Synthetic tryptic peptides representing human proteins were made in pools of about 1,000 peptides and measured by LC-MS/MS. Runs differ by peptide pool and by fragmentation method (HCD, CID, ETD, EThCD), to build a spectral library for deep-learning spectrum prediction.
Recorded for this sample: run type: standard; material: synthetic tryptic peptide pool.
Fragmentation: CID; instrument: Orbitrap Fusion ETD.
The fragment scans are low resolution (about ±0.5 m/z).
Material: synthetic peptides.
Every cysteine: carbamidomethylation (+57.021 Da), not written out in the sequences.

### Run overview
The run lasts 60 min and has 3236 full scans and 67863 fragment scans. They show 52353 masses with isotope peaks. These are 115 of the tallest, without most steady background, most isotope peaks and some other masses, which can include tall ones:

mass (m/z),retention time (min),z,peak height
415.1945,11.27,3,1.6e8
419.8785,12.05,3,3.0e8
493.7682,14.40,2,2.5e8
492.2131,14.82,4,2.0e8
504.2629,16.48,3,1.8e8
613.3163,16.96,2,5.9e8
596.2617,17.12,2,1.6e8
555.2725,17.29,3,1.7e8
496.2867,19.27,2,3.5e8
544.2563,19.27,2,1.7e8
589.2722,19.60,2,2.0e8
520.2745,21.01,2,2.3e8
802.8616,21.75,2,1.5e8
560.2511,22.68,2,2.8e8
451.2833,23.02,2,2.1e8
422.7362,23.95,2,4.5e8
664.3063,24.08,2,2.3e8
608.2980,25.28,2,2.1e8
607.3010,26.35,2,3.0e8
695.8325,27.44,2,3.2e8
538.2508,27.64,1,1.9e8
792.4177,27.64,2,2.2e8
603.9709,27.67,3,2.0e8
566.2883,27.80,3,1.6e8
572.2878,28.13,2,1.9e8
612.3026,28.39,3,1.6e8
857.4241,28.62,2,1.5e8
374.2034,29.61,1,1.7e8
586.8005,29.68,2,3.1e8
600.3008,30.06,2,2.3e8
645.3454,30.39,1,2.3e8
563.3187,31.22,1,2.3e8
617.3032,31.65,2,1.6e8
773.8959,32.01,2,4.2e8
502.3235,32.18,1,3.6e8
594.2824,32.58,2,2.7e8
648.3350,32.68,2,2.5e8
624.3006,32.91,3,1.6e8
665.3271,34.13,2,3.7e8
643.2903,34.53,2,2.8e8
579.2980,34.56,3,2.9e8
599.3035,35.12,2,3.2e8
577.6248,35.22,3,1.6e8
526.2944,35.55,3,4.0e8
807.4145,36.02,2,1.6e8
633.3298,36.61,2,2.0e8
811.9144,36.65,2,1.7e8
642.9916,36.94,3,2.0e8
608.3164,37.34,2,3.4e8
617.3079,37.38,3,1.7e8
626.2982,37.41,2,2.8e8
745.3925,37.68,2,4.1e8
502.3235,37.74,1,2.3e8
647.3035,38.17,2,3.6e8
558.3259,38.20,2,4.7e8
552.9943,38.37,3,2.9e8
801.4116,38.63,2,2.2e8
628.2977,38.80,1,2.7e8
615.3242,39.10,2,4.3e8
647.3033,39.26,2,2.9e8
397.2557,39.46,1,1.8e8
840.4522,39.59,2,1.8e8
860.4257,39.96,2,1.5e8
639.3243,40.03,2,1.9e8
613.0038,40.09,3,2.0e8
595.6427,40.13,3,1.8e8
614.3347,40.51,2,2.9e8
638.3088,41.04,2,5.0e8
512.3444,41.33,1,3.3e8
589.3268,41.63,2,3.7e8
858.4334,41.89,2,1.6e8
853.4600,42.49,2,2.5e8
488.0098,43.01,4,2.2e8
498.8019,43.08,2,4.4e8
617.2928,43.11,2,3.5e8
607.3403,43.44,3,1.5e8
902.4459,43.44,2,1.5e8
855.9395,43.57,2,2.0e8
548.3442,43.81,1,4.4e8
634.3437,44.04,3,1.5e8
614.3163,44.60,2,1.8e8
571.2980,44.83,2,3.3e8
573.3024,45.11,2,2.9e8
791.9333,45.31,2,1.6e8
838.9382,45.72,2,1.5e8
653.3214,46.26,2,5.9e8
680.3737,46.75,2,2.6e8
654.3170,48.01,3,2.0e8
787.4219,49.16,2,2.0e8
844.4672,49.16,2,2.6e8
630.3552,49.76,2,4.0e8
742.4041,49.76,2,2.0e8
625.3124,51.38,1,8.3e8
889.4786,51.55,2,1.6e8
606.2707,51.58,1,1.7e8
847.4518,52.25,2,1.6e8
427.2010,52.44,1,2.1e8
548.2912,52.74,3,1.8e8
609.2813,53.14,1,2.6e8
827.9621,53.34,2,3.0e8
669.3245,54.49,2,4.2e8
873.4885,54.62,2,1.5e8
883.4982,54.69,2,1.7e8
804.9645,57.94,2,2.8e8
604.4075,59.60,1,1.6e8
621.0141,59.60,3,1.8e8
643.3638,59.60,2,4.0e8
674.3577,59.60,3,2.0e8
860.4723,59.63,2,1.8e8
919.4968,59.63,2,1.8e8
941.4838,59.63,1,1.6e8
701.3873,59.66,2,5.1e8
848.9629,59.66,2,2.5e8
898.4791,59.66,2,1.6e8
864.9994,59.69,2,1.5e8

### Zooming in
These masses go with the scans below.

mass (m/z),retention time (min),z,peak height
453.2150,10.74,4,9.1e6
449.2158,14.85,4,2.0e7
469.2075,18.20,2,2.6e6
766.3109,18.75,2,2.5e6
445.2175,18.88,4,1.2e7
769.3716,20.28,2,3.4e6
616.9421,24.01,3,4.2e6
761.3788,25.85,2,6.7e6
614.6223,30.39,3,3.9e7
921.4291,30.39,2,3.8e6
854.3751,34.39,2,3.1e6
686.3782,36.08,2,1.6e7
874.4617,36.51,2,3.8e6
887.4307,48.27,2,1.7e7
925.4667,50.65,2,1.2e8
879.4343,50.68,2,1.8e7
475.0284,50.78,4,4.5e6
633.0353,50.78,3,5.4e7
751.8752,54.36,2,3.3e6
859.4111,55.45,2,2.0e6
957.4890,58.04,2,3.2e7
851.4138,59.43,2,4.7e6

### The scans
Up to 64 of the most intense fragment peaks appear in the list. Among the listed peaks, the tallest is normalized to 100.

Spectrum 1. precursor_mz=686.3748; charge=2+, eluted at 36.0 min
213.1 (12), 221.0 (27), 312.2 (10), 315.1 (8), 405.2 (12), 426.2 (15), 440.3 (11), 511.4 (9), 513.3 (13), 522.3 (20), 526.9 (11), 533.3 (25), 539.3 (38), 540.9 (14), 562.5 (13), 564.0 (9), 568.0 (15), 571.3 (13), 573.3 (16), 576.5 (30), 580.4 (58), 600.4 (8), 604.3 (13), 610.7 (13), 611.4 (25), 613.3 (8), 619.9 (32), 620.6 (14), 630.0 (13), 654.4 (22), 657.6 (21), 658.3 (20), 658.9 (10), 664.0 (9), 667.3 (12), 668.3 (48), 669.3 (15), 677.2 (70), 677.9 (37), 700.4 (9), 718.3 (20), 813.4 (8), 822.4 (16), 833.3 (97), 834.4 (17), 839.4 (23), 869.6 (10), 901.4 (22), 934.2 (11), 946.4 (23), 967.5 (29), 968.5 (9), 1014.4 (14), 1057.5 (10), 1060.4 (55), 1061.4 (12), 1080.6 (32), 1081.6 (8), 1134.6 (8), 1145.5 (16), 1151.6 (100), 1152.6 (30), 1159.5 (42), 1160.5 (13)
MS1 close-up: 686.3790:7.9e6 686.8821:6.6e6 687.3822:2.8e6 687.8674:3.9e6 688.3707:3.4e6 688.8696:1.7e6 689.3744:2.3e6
Best candidate: LVVNIDNAKLASD (confident)
Fragment assignments:
221.0  y2
405.2  y4
533.3  y5
604.3  y6
718.3  y7
833.3  y8
946.4  y9
1060.4  y10
1159.5  y11
580.4  y11++
213.1  b2
312.2  b3
426.2  b4
539.3  b5
654.4  b6
839.4  b8
967.5  b9
1080.6  b10
1151.6  b11
576.5  b11++
619.9  b12++
522.3  b5-NH3
822.4  b8-NH3
1134.6  b11-NH3
511.4  a5
677.2  precursor-H2O++
834.4  y8 13C
968.5  b9 13C
1061.4  y10 13C
1081.6  b10 13C
1152.6  b11 13C
1160.5  y11 13C

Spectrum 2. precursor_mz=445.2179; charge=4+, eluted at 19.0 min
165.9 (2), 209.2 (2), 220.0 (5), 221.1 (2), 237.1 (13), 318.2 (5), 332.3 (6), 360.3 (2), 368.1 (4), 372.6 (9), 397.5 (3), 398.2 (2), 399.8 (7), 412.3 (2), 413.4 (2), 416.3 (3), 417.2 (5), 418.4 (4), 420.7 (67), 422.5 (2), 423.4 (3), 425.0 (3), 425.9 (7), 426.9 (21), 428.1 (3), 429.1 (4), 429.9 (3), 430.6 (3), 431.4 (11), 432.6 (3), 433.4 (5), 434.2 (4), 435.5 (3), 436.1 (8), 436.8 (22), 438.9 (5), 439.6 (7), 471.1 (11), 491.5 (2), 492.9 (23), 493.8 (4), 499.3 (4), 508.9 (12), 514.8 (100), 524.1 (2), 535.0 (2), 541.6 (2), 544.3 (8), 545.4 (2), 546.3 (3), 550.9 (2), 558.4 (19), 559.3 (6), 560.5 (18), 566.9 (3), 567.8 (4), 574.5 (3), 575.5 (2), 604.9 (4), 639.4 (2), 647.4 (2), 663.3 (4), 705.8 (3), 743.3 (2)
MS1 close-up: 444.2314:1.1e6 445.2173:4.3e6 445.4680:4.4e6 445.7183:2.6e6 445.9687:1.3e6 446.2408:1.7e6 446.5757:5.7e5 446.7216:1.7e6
Best candidate: VHMGTHMWNNAPARR (confident)
Fragment assignments:
499.3  y4
492.9  y8++
558.4  y9++
372.6  y9+++
471.1  y12+++
514.8  y13+++
560.5  y14+++
237.1  b2
368.1  b3
663.3  b6
209.2  a2

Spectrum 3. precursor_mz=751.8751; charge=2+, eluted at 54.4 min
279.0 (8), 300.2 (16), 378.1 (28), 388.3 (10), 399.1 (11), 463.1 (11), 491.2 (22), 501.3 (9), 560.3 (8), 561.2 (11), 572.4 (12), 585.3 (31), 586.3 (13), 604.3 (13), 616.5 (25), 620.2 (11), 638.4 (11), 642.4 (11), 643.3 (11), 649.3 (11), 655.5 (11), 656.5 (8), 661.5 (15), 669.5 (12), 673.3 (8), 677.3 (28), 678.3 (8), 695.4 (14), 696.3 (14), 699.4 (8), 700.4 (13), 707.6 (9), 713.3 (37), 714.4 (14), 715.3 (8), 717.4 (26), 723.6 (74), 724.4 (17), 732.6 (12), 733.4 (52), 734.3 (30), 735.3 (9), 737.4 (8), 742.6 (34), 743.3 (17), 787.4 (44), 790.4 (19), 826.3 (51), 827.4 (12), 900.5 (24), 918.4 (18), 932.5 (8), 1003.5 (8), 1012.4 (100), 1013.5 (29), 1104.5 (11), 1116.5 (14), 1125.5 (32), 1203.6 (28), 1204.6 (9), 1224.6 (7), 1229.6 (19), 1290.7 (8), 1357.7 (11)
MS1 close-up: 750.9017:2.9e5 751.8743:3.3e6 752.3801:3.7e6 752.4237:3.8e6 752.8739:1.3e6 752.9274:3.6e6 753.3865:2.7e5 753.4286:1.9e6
Best candidate: YDVIWIQWVSGH (confident)
Fragment assignments:
300.2  y3
399.1  y4
585.3  y5
713.3  y6
826.3  y7
1012.4  y8
1125.5  y9
1224.6  y10
279.0  b2
378.1  b3
491.2  b4
677.3  b5
790.4  b6
918.4  b7
1104.5  b8
1203.6  b9
1290.7  b10
900.5  b7-H2O
463.1  a4
649.3  a5
742.6  precursor-H2O++
586.3  y5 13C
678.3  b5 13C
714.4  y6 13C
827.4  y7 13C
1013.5  y8 13C
1204.6  b9 13C

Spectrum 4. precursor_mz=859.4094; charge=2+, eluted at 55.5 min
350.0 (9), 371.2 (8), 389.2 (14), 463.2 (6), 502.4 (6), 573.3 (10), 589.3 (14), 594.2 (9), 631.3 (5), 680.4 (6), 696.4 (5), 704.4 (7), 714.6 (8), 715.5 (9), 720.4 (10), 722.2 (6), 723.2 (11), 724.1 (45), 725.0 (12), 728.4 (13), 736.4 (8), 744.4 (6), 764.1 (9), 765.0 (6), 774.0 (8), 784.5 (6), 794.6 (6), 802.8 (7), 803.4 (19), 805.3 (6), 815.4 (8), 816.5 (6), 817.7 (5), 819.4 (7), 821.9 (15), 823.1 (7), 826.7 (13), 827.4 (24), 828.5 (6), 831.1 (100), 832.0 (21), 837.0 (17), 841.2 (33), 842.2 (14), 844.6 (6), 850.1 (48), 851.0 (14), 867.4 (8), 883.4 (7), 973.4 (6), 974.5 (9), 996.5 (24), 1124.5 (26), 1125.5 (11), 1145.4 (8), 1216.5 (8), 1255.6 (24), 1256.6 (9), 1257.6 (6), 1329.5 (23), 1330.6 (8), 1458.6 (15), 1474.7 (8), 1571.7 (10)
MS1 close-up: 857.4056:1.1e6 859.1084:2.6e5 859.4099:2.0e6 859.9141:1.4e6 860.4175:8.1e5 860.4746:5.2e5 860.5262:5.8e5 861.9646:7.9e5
Best candidate: AYDIMQEFM(ox)ALELK (confident)
Fragment assignments:
389.2  y3
502.4  y4
573.3  y5
720.4  y6
867.4  y7
996.5  y8
1124.5  y9
1255.6  y10
350.0  b3
463.2  b4
594.2  b5
722.2  b6
1145.4  b9
1216.5  b10
1329.5  b11
1458.6  b12
1571.7  b13
371.2  y3-H2O
850.1  precursor-H2O++
1125.5  y9 13C
1256.6  y10 13C
1330.6  b11 13C

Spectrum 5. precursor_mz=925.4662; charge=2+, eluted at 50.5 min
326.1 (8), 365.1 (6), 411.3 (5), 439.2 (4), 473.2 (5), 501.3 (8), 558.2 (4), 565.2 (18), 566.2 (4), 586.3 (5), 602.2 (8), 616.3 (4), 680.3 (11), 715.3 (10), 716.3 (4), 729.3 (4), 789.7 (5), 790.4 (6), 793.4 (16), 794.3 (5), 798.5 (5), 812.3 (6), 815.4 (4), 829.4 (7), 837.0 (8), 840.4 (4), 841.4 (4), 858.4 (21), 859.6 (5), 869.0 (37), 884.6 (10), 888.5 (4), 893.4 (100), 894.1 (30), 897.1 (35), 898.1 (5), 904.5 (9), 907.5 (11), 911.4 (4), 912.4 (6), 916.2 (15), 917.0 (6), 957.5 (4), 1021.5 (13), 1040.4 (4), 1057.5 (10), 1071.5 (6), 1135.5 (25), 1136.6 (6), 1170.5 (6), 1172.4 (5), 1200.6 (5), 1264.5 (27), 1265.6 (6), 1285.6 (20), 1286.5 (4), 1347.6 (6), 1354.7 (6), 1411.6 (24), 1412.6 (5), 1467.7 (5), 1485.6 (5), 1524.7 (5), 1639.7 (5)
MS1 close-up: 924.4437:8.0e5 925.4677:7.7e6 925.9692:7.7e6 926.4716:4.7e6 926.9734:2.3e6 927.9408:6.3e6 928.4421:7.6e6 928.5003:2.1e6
Best candidate: IPDLFENVELDSIAM(ox)K (confident)
Fragment assignments:
365.1  y3
565.2  y5
680.3  y6
793.4  y7
1021.5  y9
1135.5  y10
1264.5  y11
1411.6  y12
1524.7  y13
1639.7  y14
869.0  y15++
326.1  b3
439.2  b4
586.3  b5
715.3  b6
829.4  b7
1057.5  b9
1170.5  b10
1285.6  b11
1485.6  b13
904.5  y8-H2O
812.3  b7-NH3
911.4  b8-NH3
1040.4  b9-NH3
1354.7  b12-H2O
1467.7  b13-H2O
411.3  a4
558.2  a5
916.2  precursor-H2O++
566.2  y5 13C
716.3  b6 13C
794.3  y7 13C
1136.6  y10 13C
1265.6  y11 13C
1286.5  b11 13C
1412.6  y12 13C

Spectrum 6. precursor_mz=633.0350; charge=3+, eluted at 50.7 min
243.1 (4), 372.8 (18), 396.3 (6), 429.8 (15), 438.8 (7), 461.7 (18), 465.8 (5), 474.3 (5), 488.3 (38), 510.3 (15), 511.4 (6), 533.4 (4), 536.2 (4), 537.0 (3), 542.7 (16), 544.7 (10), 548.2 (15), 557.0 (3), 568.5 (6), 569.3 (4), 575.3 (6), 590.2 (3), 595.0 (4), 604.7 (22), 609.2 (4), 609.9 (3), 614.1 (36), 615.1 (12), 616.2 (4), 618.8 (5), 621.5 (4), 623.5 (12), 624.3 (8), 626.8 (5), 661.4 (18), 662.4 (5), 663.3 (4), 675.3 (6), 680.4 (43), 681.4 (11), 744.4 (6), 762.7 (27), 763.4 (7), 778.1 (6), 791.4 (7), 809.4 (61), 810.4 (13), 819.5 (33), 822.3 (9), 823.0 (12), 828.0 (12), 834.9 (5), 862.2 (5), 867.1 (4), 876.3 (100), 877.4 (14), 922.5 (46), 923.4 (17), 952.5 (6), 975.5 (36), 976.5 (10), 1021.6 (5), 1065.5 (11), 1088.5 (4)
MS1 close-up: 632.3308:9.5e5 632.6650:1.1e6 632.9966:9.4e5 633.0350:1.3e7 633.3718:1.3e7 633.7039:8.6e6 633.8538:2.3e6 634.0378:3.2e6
Best candidate: RIYDITNVLEGIHLIK (confident)
Fragment assignments:
510.3  y4
623.5  y5
680.4  y6
809.4  y7
922.5  y8
461.7  y8++
1021.6  y9
568.5  y10++
618.8  y11++
675.3  y12++
548.2  b4
661.4  b5
438.8  b7++
975.5  b8
488.3  b8++
1088.5  b9
544.7  b9++
762.7  b13++
819.5  b14++
876.3  b15++
791.4  y7-H2O
744.4  b6-H2O
681.4  y6 13C
810.4  y7 13C
923.4  y8 13C
976.5  b8 13C

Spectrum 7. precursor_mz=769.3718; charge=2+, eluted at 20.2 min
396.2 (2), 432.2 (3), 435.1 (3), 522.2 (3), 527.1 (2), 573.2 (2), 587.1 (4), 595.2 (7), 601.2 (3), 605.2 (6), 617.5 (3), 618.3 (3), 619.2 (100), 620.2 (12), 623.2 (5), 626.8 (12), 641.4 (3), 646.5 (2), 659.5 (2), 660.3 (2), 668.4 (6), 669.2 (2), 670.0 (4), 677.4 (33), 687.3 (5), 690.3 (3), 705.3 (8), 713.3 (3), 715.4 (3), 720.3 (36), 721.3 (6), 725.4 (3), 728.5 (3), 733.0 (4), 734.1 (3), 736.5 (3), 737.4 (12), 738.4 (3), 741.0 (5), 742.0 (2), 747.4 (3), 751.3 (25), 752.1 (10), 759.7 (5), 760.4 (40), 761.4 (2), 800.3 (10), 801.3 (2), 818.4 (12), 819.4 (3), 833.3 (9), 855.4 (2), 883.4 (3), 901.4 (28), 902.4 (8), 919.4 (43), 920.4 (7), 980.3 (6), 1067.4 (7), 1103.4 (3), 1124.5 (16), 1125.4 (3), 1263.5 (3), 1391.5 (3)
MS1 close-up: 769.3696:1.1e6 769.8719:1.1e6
Best candidate: ALTQGSM(ox)ITPSCQK (confident)
Fragment assignments:
435.1  y3
522.2  y4
619.2  y5
720.3  y6
833.3  y7
980.3  y8
1067.4  y9
1124.5  y10
626.8  y11++
677.4  y12++
705.3  b7
818.4  b8
919.4  b9
1103.4  b11
1263.5  b12
1391.5  b13
601.2  y5-H2O
396.2  b4-H2O
687.3  b7-H2O
800.3  b8-H2O
901.4  b9-H2O
760.4  precursor-H2O++
620.2  y5 13C
721.3  y6 13C
819.4  b8 13C
920.4  b9 13C
1125.4  y10 13C

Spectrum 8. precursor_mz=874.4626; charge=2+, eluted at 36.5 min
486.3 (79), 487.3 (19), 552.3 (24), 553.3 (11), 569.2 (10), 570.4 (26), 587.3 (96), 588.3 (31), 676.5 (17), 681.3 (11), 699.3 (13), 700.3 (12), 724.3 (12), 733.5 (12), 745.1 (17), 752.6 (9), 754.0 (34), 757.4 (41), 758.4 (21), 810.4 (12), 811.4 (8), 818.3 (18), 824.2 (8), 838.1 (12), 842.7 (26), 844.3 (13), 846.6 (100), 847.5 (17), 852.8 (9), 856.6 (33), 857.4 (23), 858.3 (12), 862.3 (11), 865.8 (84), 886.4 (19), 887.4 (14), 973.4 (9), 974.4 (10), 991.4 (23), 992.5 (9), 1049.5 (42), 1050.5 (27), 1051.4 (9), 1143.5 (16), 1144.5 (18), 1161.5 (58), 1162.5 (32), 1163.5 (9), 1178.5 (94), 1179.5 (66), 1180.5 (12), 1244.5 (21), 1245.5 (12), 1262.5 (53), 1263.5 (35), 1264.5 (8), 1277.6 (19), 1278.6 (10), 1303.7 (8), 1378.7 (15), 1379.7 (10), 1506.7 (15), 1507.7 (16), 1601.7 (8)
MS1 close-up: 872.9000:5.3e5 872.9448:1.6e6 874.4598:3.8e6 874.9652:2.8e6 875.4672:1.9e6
Best candidate: LQQTVEYEGITPELK (confident)
Fragment assignments:
486.3  y4
587.3  y5
757.4  y7
886.4  y8
1049.5  y9
1178.5  y10
1277.6  y11
1378.7  y12
1506.7  y13
754.0  y13++
570.4  b5
699.3  b6
862.3  b7
991.4  b8
1161.5  b10
1262.5  b11
1601.7  b14
552.3  b5-H2O
681.3  b6-H2O
844.3  b7-H2O
973.4  b8-H2O
974.4  b8-NH3
1143.5  b10-H2O
1144.5  b10-NH3
1244.5  b11-H2O
865.8  precursor-H2O++
487.3  y4 13C
588.3  y5 13C
758.4  y7 13C
992.5  b8 13C
1050.5  y9 13C
1162.5  b10 13C
1179.5  y10 13C
1263.5  b11 13C
1278.6  y11 13C
1379.7  y12 13C
1507.7  y13 13C

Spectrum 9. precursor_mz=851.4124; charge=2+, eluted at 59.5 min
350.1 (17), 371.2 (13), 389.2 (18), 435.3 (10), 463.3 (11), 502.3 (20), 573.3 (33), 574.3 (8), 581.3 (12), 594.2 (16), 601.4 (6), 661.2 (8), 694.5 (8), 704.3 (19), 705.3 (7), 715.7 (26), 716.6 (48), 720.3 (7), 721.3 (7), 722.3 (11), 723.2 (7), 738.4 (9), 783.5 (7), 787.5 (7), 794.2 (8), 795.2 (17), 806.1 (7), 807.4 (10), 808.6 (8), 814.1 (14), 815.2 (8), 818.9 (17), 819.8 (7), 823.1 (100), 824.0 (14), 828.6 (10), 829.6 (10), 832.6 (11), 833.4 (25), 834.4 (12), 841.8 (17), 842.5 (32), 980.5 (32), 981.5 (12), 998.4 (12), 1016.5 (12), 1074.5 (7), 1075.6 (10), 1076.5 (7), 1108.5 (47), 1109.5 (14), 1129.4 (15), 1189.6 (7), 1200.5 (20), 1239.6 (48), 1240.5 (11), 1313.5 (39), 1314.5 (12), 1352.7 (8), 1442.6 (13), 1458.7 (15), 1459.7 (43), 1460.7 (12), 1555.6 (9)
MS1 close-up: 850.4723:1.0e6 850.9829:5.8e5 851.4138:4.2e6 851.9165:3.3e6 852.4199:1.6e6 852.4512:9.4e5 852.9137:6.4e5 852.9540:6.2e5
Relative to scan 4, the neutral mass is about 15.99 Da lighter. Recurring here: scan 4's b3, b4, b5, b6, y3, y4 and y5. Shifted by that mass: scan 4's b9 to 1129.4, b10 to 1200.5, b11 to 1313.5, b12 to 1442.6, b13 to 1555.6.
Best candidate: AYDIMQEFMALELK (confident)
Fragment assignments:
389.2  y3
502.3  y4
573.3  y5
980.5  y8
1108.5  y9
1239.6  y10
1352.7  y11
350.1  b3
463.3  b4
594.2  b5
722.3  b6
998.4  b8
1129.4  b9
1200.5  b10
1313.5  b11
1442.6  b12
1555.6  b13
371.2  y3-H2O
435.3  a4
704.3  y6 or b6-H2O
833.4  y7-H2O or b7-H2O
842.5  precursor-H2O++
574.3  y5 13C
981.5  y8 13C
1109.5  y9 13C
1240.5  y10 13C
1314.5  b11 13C

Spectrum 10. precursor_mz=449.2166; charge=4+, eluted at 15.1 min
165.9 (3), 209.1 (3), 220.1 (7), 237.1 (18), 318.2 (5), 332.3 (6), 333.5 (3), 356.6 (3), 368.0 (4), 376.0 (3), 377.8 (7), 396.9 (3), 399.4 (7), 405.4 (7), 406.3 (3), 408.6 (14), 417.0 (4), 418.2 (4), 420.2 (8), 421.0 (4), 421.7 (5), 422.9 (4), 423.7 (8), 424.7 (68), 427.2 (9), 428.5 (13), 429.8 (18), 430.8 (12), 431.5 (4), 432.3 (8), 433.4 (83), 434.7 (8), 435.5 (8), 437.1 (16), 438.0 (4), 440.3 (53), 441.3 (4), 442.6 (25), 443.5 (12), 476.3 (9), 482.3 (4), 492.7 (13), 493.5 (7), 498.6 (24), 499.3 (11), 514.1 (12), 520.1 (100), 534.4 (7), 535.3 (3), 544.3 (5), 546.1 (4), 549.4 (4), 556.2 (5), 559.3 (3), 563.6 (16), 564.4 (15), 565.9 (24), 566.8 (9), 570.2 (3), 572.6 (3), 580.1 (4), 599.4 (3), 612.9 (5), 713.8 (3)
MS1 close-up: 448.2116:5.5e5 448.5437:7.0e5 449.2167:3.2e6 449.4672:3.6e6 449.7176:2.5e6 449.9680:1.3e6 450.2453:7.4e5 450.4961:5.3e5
Relative to scan 2, this peptide measures about 15.99 Da heavier. Shared peaks include that scan's b2, y4 and y8++. Moved by the same mass, divided by the ion's charge: scan 2's y12+++ to 476.3, y13+++ to 520.1.
Best candidate: VHMGTHM(ox)WNNAPARR (fairly confident)
Fragment assignments:
499.3  y4
570.2  y5
492.7  y8++
423.7  y10+++
713.8  y12++
476.3  y12+++
520.1  y13+++
237.1  b2
498.6  b8++
209.1  a2

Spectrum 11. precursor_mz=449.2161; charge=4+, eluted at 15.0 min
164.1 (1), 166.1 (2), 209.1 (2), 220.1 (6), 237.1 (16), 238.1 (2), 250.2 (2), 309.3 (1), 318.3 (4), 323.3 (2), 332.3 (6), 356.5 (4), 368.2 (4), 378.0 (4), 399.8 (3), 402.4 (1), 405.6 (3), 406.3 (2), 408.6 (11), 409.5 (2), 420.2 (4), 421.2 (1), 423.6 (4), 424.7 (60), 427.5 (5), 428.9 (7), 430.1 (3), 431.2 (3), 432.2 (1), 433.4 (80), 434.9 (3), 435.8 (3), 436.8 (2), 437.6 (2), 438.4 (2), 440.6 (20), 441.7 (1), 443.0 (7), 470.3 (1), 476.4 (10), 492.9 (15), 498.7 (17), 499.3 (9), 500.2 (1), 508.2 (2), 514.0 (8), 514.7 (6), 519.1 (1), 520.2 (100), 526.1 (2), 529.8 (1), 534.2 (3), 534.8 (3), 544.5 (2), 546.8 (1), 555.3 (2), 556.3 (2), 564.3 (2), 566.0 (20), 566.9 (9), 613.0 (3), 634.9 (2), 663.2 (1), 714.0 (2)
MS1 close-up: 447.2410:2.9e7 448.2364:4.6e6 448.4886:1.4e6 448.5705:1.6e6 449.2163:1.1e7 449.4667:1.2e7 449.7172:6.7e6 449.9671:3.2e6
The same precursor as scan 10 and at about the same time. Recurring here: that scan's b2, b8++, y4, y8++, y12++, y12+++ and y13+++.
Best candidate: VHMGTHM(ox)WNNAPARR (confident)
Fragment assignments:
499.3  y4
399.8  y7++
492.9  y8++
714.0  y12++
476.4  y12+++
520.2  y13+++
237.1  b2
368.2  b3
405.6  b7++
498.7  b8++
613.0  b10++
514.0  y13-H2O+++
508.2  b5-H2O
566.0  y14+++ or y9++
500.2  y4 13C

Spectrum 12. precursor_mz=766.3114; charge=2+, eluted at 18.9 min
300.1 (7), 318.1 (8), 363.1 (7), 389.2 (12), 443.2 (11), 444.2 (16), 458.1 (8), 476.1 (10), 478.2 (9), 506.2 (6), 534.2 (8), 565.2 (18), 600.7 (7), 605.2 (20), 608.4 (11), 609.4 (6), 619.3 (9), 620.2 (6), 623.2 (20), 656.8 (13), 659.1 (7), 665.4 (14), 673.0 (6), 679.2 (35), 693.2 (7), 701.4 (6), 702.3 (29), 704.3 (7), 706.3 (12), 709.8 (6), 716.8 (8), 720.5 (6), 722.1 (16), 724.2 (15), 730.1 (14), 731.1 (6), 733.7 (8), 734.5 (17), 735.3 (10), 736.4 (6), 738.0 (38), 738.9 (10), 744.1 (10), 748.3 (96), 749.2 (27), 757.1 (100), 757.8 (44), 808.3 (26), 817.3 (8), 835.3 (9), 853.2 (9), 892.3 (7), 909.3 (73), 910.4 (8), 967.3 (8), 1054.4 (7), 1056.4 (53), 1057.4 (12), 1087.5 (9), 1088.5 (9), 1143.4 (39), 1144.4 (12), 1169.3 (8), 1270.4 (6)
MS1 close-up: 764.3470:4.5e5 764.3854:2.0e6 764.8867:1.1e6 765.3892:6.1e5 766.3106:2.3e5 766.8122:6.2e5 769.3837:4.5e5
Best candidate: DSDASFTENSDTSR (confident)
Fragment assignments:
363.1  y3
478.2  y4
565.2  y5
679.2  y6
808.3  y7
909.3  y8
1056.4  y9
1143.4  y10
665.4  y12++
318.1  b3
389.2  b4
476.1  b5
623.2  b6
724.2  b7
853.2  b8
967.3  b9
1054.4  b10
1169.3  b11
1270.4  b12
892.3  y8-NH3
300.1  b3-H2O
458.1  b5-H2O
605.2  b6-H2O
706.3  b7-H2O
835.3  b8-H2O
757.1  precursor-H2O++
910.4  y8 13C
1057.4  y9 13C
1144.4  y10 13C

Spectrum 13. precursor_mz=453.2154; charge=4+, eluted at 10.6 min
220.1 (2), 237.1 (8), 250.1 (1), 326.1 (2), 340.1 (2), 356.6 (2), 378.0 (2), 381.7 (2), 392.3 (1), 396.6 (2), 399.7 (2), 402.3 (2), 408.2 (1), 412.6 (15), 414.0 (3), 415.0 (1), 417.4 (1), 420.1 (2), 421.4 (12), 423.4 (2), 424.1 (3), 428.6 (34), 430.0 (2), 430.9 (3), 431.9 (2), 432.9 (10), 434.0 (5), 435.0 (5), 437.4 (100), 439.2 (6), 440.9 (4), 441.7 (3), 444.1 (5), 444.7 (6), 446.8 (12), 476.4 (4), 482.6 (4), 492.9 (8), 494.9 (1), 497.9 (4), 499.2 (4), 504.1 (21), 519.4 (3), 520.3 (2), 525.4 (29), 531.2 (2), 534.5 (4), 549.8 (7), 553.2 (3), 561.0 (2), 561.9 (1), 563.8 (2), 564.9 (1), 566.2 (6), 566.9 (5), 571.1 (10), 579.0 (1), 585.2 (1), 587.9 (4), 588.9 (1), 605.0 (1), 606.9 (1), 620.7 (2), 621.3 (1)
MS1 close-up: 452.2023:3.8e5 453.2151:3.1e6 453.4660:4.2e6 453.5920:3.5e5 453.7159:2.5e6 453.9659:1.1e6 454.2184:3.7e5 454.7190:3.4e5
Relative to scan 10, this peptide measures about 16.00 Da heavier. Shared peaks include that scan's b2 and y4. Shifted by that mass, divided by the ion's charge: scan 10's y13+++ to 525.4.
Best candidate: VHM(ox)GTHM(ox)WNNAPARR (confident)
Fragment assignments:
499.2  y4
525.4  y13+++
571.1  y14+++
237.1  b2

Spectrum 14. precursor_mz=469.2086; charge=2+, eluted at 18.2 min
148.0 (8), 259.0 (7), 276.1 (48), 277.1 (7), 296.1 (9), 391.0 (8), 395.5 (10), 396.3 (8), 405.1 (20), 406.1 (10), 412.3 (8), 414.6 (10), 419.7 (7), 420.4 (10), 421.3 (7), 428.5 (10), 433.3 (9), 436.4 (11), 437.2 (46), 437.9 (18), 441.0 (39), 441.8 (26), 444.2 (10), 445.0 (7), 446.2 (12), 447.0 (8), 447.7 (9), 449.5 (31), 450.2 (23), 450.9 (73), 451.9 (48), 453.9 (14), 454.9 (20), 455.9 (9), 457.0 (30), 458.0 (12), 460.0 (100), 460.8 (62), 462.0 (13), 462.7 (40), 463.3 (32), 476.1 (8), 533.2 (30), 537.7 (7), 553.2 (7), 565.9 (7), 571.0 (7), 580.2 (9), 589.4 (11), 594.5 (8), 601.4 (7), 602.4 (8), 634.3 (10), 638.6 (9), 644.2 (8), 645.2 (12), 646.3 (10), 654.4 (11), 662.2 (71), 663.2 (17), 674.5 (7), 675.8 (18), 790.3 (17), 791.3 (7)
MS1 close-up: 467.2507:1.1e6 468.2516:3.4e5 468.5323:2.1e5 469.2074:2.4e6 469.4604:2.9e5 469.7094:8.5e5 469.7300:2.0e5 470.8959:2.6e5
Best candidate: M(ox)QEAWKE (confident)
Fragment assignments:
148.0  y1
533.2  y4
662.2  y5
405.1  b3
476.1  b4
444.2  y3-H2O
259.0  b2-NH3
644.2  b5-H2O
276.1  y2 or b2
645.2  b5-NH3 or y5-NH3
790.3  y6 or b6
460.0  precursor-H2O++
663.2  y5 13C

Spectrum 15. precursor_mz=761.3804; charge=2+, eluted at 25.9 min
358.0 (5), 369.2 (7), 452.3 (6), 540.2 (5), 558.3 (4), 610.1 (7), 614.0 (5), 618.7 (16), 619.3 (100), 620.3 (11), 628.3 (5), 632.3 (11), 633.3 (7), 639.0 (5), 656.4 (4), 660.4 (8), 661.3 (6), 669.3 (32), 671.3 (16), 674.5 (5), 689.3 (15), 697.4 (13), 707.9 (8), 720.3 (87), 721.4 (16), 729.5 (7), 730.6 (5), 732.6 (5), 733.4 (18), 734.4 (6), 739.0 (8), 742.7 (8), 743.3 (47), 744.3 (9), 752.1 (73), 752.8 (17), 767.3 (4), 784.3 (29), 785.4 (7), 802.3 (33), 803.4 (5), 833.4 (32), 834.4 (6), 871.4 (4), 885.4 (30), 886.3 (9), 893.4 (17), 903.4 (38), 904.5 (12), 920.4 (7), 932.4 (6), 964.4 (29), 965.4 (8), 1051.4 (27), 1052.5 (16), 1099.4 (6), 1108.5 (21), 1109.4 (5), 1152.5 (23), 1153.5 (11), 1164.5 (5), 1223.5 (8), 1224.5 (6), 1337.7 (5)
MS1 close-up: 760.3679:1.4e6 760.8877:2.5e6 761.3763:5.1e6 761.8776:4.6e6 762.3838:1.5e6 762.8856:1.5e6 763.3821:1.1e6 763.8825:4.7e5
Relative to scan 7, the neutral mass is about 15.98 Da lighter. Recurring here: scan 7's y5, y6 and y7. Moved by the same mass: scan 7's b7 to 689.3, b8 to 802.3, b9 to 903.4, y8 to 964.4, y9 to 1051.4.
Best candidate: ALTQGSMITPSCQK (fairly confident)
Fragment assignments:
619.3  y5
720.3  y6
833.4  y7
964.4  y8
1051.4  y9
1108.5  y10
618.7  y11++
1337.7  y12
669.3  y12++
558.3  b6
689.3  b7
802.3  b8
903.4  b9
540.2  b6-H2O
671.3  b7-H2O
784.3  b8-H2O
885.4  b9-H2O
752.1  precursor-H2O++
620.3  y5 13C
721.4  y6 13C
803.4  b8 13C
834.4  y7 13C
886.3  b9-H2O 13C
904.5  b9 13C
965.4  y8 13C
1052.5  y9 13C
1109.4  y10 13C

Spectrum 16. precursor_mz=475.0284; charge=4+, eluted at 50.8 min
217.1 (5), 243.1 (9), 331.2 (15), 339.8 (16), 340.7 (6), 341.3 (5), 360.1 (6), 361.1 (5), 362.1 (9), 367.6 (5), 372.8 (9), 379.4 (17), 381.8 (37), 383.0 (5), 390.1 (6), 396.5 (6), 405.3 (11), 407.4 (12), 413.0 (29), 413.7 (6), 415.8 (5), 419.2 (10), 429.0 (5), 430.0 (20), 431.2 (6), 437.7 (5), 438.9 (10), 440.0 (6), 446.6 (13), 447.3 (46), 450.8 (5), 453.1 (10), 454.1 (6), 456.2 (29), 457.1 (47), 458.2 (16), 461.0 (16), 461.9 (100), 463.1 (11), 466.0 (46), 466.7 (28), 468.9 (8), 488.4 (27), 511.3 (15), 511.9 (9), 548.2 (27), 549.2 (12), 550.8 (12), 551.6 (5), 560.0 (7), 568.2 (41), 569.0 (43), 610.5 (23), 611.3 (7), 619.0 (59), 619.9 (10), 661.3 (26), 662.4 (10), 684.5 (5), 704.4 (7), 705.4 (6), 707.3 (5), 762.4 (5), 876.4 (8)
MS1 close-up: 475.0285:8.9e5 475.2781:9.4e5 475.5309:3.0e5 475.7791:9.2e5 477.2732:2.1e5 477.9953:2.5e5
The same neutral mass as scan 6, at another charge and at about the same time. Shared peaks include scan 6's b4, b5, b7++, b8++, y8++, y10++ and y11++.
Best candidate: RIYDITNVLEGIHLIK (confident)
Fragment assignments:
461.9  y8++
511.3  y9++
568.2  y10++
379.4  y10+++
619.0  y11++
217.1  b3++
548.2  b4
661.3  b5
331.2  b5++
762.4  b6
381.8  b6++
438.9  b7++
488.4  b8++
243.1  y2-NH3
405.3  a3 or y7++
876.4  b7 or b15++
549.2  b4 13C
662.4  b5 13C

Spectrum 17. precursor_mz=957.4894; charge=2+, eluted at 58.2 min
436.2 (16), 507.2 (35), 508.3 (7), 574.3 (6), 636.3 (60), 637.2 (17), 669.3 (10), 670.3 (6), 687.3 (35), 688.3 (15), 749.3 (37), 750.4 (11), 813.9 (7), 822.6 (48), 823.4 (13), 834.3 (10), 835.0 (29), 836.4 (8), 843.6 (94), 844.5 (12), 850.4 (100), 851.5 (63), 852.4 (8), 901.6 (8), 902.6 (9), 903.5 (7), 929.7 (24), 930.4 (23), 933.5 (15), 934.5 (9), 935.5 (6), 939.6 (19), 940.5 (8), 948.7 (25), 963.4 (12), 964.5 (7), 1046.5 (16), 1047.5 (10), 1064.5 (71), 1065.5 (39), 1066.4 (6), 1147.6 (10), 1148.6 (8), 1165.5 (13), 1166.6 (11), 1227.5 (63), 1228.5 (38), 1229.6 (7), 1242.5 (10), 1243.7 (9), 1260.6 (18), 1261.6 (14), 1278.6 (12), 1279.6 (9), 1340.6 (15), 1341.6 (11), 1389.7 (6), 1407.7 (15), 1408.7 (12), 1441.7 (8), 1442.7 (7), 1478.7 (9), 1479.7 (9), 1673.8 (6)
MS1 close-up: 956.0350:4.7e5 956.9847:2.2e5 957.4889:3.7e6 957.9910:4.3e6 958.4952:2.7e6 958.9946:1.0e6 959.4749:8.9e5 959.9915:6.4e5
Best candidate: LDPFTLYTLTLEACTR (confident)
Fragment assignments:
436.2  y3
507.2  y4
636.3  y5
749.3  y6
963.4  y8
1064.5  y9
1227.5  y10
1340.6  y11
1441.7  y12
843.6  y14++
574.3  b5
687.3  b6
1165.5  b10
1278.6  b11
1407.7  b12
1478.7  b13
669.3  b6-H2O
933.5  b8-H2O
1147.6  b10-H2O
1260.6  b11-H2O
1389.7  b12-H2O
850.4  y7 or b7
1046.5  b9-H2O or y9-H2O
948.7  precursor-H2O++
508.3  y4 13C
637.2  y5 13C
688.3  b6 13C
750.4  y6 13C
934.5  b8-H2O 13C
964.5  y8 13C
1065.5  y9 13C
1166.6  b10 13C
1228.5  y10 13C
1261.6  b11-H2O 13C
1279.6  b11 13C
1341.6  y11 13C
1408.7  b12 13C
1442.7  y12 13C
1479.7  b13 13C

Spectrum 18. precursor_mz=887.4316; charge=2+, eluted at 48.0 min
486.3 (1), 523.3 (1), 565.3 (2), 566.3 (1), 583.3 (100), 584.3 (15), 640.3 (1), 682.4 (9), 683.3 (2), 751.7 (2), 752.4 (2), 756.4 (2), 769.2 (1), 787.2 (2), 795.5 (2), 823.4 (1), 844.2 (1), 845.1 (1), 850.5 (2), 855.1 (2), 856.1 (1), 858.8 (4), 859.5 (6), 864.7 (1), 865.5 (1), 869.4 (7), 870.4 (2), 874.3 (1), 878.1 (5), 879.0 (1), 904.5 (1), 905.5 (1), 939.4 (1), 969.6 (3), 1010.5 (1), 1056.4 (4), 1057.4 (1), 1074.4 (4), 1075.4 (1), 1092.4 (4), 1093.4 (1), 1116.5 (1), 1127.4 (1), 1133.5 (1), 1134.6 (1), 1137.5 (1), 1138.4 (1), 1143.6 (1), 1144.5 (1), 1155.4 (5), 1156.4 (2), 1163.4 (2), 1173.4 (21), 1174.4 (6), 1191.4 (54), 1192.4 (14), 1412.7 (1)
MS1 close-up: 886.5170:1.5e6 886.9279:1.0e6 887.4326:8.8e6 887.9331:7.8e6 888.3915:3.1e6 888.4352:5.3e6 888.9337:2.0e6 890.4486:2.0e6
Best candidate: EM(ox)MYSFSSLVPPTIR (tentative); or EMM(ox)YSFSSLVPPTIR (tentative)
Positional isomers that this scan does not fully resolve.
Fragment assignments (top candidate):
583.3  y5
682.4  y6
795.5  y7
969.6  y9
1092.4  b9
1191.4  b10
1074.4  b9-H2O
1173.4  b10-H2O
584.3  y5 13C
683.3  y6 13C
1075.4  b9-H2O 13C
1093.4  b9 13C
1174.4  b10-H2O 13C
1192.4  b10 13C

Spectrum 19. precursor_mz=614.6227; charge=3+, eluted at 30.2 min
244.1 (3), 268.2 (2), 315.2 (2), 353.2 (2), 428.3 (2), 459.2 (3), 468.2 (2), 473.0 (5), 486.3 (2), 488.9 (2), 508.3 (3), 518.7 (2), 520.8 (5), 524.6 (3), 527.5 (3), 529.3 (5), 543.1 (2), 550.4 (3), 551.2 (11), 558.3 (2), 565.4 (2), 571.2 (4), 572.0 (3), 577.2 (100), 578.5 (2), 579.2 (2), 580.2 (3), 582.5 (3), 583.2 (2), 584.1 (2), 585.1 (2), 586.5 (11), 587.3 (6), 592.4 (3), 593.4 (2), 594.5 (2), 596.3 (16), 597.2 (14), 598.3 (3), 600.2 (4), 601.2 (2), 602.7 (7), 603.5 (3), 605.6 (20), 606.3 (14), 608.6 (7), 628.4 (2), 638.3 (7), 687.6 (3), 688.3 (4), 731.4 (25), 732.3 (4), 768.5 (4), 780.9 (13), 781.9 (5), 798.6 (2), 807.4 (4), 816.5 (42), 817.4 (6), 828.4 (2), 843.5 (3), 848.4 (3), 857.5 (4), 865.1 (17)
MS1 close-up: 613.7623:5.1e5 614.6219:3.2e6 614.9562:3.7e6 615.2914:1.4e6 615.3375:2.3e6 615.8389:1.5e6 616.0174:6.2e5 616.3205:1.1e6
Best candidate: LPAVSVGLEECNHECK (confident)
Fragment assignments:
731.4  y12++
780.9  y13++
816.5  y14++
865.1  y15++
577.2  y15+++
596.3  a7

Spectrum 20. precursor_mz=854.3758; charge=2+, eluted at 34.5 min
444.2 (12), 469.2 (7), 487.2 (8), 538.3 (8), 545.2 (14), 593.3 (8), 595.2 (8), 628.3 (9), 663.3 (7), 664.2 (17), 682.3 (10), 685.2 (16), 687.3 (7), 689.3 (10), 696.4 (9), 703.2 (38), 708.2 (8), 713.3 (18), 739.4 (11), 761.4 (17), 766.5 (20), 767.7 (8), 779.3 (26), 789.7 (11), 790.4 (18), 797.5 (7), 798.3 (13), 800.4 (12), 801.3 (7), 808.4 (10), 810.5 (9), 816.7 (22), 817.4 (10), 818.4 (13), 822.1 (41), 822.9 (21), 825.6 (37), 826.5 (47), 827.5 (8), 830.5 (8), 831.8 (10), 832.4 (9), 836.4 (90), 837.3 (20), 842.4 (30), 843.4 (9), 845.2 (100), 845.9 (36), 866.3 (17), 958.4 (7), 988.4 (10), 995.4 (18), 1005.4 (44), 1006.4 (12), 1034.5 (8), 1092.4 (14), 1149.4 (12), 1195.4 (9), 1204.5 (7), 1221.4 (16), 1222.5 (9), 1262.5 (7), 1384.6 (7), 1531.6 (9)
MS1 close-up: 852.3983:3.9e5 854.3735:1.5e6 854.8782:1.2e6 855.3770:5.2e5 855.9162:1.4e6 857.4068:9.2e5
Best candidate: IVGENSLEYSEYM(ox)TG (confident)
Fragment assignments:
487.2  y4
703.2  y6
866.3  y7
995.4  y8
1195.4  y10
713.3  b7
842.4  b8
1005.4  b9
1092.4  b10
1221.4  b11
1384.6  b12
1531.6  b13
469.2  y4-H2O
685.2  y6-H2O
696.4  b7-NH3
988.4  b9-NH3
1204.5  b11-NH3
845.2  precursor-H2O++
843.4  b8 13C
1006.4  b9 13C
1222.5  b11 13C

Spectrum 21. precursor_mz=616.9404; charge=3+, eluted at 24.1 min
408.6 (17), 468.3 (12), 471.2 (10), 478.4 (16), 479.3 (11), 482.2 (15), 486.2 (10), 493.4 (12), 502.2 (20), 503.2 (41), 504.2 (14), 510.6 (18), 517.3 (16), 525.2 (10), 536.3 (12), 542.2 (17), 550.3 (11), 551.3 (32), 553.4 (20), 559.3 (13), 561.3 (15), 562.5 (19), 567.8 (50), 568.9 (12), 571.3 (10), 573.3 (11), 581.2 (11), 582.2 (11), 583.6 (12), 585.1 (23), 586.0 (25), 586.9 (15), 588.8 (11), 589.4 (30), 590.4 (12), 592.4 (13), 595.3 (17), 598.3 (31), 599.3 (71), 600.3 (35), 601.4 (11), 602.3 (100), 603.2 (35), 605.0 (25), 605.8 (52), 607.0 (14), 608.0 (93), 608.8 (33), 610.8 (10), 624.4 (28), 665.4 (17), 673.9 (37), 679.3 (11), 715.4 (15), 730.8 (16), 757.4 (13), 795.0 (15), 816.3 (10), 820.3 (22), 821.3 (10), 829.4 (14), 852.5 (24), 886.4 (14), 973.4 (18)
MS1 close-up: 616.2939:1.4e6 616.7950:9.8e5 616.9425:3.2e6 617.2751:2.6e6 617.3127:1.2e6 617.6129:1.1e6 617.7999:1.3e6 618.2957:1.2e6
Best candidate: CHEQNM(ox)FGNIVNQNK (confident)
Fragment assignments:
503.2  y4
602.3  y5
715.4  y6
829.4  y7
886.4  y8
517.3  y9++
816.3  b6
482.2  b7++
510.6  b8++
567.8  b9++
624.4  b10++
673.9  b11++
730.8  b12++
795.0  b13++
504.2  y4 13C
603.2  y5 13C

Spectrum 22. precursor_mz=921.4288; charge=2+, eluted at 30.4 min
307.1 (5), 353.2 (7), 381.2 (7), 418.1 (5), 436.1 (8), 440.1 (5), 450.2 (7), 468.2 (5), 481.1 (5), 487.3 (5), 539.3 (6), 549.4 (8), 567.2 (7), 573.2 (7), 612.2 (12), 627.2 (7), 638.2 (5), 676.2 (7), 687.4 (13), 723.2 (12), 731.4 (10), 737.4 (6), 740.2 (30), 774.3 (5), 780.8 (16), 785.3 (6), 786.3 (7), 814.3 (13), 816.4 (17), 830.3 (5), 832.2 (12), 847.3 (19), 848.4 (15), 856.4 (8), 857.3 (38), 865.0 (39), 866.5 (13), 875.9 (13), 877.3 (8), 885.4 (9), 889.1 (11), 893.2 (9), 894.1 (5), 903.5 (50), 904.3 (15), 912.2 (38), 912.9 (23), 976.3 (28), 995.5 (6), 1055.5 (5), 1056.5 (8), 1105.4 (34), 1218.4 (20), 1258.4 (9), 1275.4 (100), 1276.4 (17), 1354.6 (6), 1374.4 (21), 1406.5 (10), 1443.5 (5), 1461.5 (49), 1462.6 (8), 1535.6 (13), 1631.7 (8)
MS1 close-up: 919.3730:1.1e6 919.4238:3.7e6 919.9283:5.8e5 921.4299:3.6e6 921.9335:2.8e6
Same neutral mass as scan 19, at another charge and at about the same time. Shared peaks include that scan's y12++, y13++, y14++ and y15++.
Best candidate: LPAVSVGLEECNHECK (confident)
Fragment assignments:
307.1  y2
436.1  y3
573.2  y4
847.3  y6
976.3  y7
1105.4  y8
1218.4  y9
1275.4  y10
638.2  y10++
1374.4  y11
1461.5  y12
731.4  y12++
780.8  y13++
1631.7  y14
816.4  y14++
865.0  y15++
381.2  b4
468.2  b5
567.2  b6
737.4  b8
866.5  b9
995.5  b10
1406.5  b13
1535.6  b14
418.1  y3-H2O
830.3  y6-NH3
1258.4  y10-NH3
1443.5  y12-H2O
450.2  b5-H2O
549.4  b6-H2O
353.2  a4
440.1  a5
539.3  a6
912.2  precursor-H2O++
1276.4  y10 13C
1462.6  y12 13C

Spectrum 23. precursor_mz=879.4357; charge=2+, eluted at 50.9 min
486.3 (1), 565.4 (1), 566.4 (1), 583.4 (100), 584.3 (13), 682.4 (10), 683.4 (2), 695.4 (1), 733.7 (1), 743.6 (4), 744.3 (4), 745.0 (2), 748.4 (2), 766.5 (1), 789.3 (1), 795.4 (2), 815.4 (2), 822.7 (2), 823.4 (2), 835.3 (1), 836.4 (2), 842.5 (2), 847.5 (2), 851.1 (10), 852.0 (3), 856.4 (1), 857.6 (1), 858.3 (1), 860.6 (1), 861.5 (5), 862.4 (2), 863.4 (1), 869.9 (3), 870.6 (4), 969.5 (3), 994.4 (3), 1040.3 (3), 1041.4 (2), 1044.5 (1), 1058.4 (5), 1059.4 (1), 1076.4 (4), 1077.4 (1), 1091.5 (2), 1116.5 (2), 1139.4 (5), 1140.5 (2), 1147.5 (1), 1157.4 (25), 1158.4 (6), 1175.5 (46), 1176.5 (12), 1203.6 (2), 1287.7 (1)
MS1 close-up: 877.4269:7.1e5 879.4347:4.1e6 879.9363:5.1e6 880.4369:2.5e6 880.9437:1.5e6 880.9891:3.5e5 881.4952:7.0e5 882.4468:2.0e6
Best candidate: EMMYSFSSLVPPTIR (confident)
Fragment assignments:
583.4  y5
682.4  y6
969.5  y9
1076.4  b9
1175.5  b10
1058.4  b9-H2O
1157.4  b10-H2O
870.6  precursor-H2O++
584.3  y5 13C
683.4  y6 13C
1059.4  b9-H2O 13C
1077.4  b9 13C
1158.4  b10-H2O 13C
1176.5  b10 13C

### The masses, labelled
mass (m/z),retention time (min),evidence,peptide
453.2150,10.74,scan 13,VHM(ox)GTHM(ox)WNNAPARR
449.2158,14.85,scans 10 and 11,VHMGTHM(ox)WNNAPARR
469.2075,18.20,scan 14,M(ox)QEAWKE
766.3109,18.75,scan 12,DSDASFTENSDTSR
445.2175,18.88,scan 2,VHMGTHMWNNAPARR
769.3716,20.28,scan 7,ALTQGSM(ox)ITPSCQK
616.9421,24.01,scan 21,CHEQNM(ox)FGNIVNQNK
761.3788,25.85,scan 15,ALTQGSMITPSCQK
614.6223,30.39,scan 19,LPAVSVGLEECNHECK
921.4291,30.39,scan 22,LPAVSVGLEECNHECK
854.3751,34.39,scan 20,IVGENSLEYSEYM(ox)TG
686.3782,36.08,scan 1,LVVNIDNAKLASD
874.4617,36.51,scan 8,LQQTVEYEGITPELK
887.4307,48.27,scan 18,EM(ox)MYSFSSLVPPTIR (site uncertain)
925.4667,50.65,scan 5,IPDLFENVELDSIAM(ox)K
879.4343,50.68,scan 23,EMMYSFSSLVPPTIR
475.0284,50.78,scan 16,RIYDITNVLEGIHLIK
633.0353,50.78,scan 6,RIYDITNVLEGIHLIK
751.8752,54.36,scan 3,YDVIWIQWVSGH
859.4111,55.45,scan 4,AYDIMQEFM(ox)ALELK
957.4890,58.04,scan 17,LDPFTLYTLTLEACTR
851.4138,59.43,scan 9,AYDIMQEFMALELK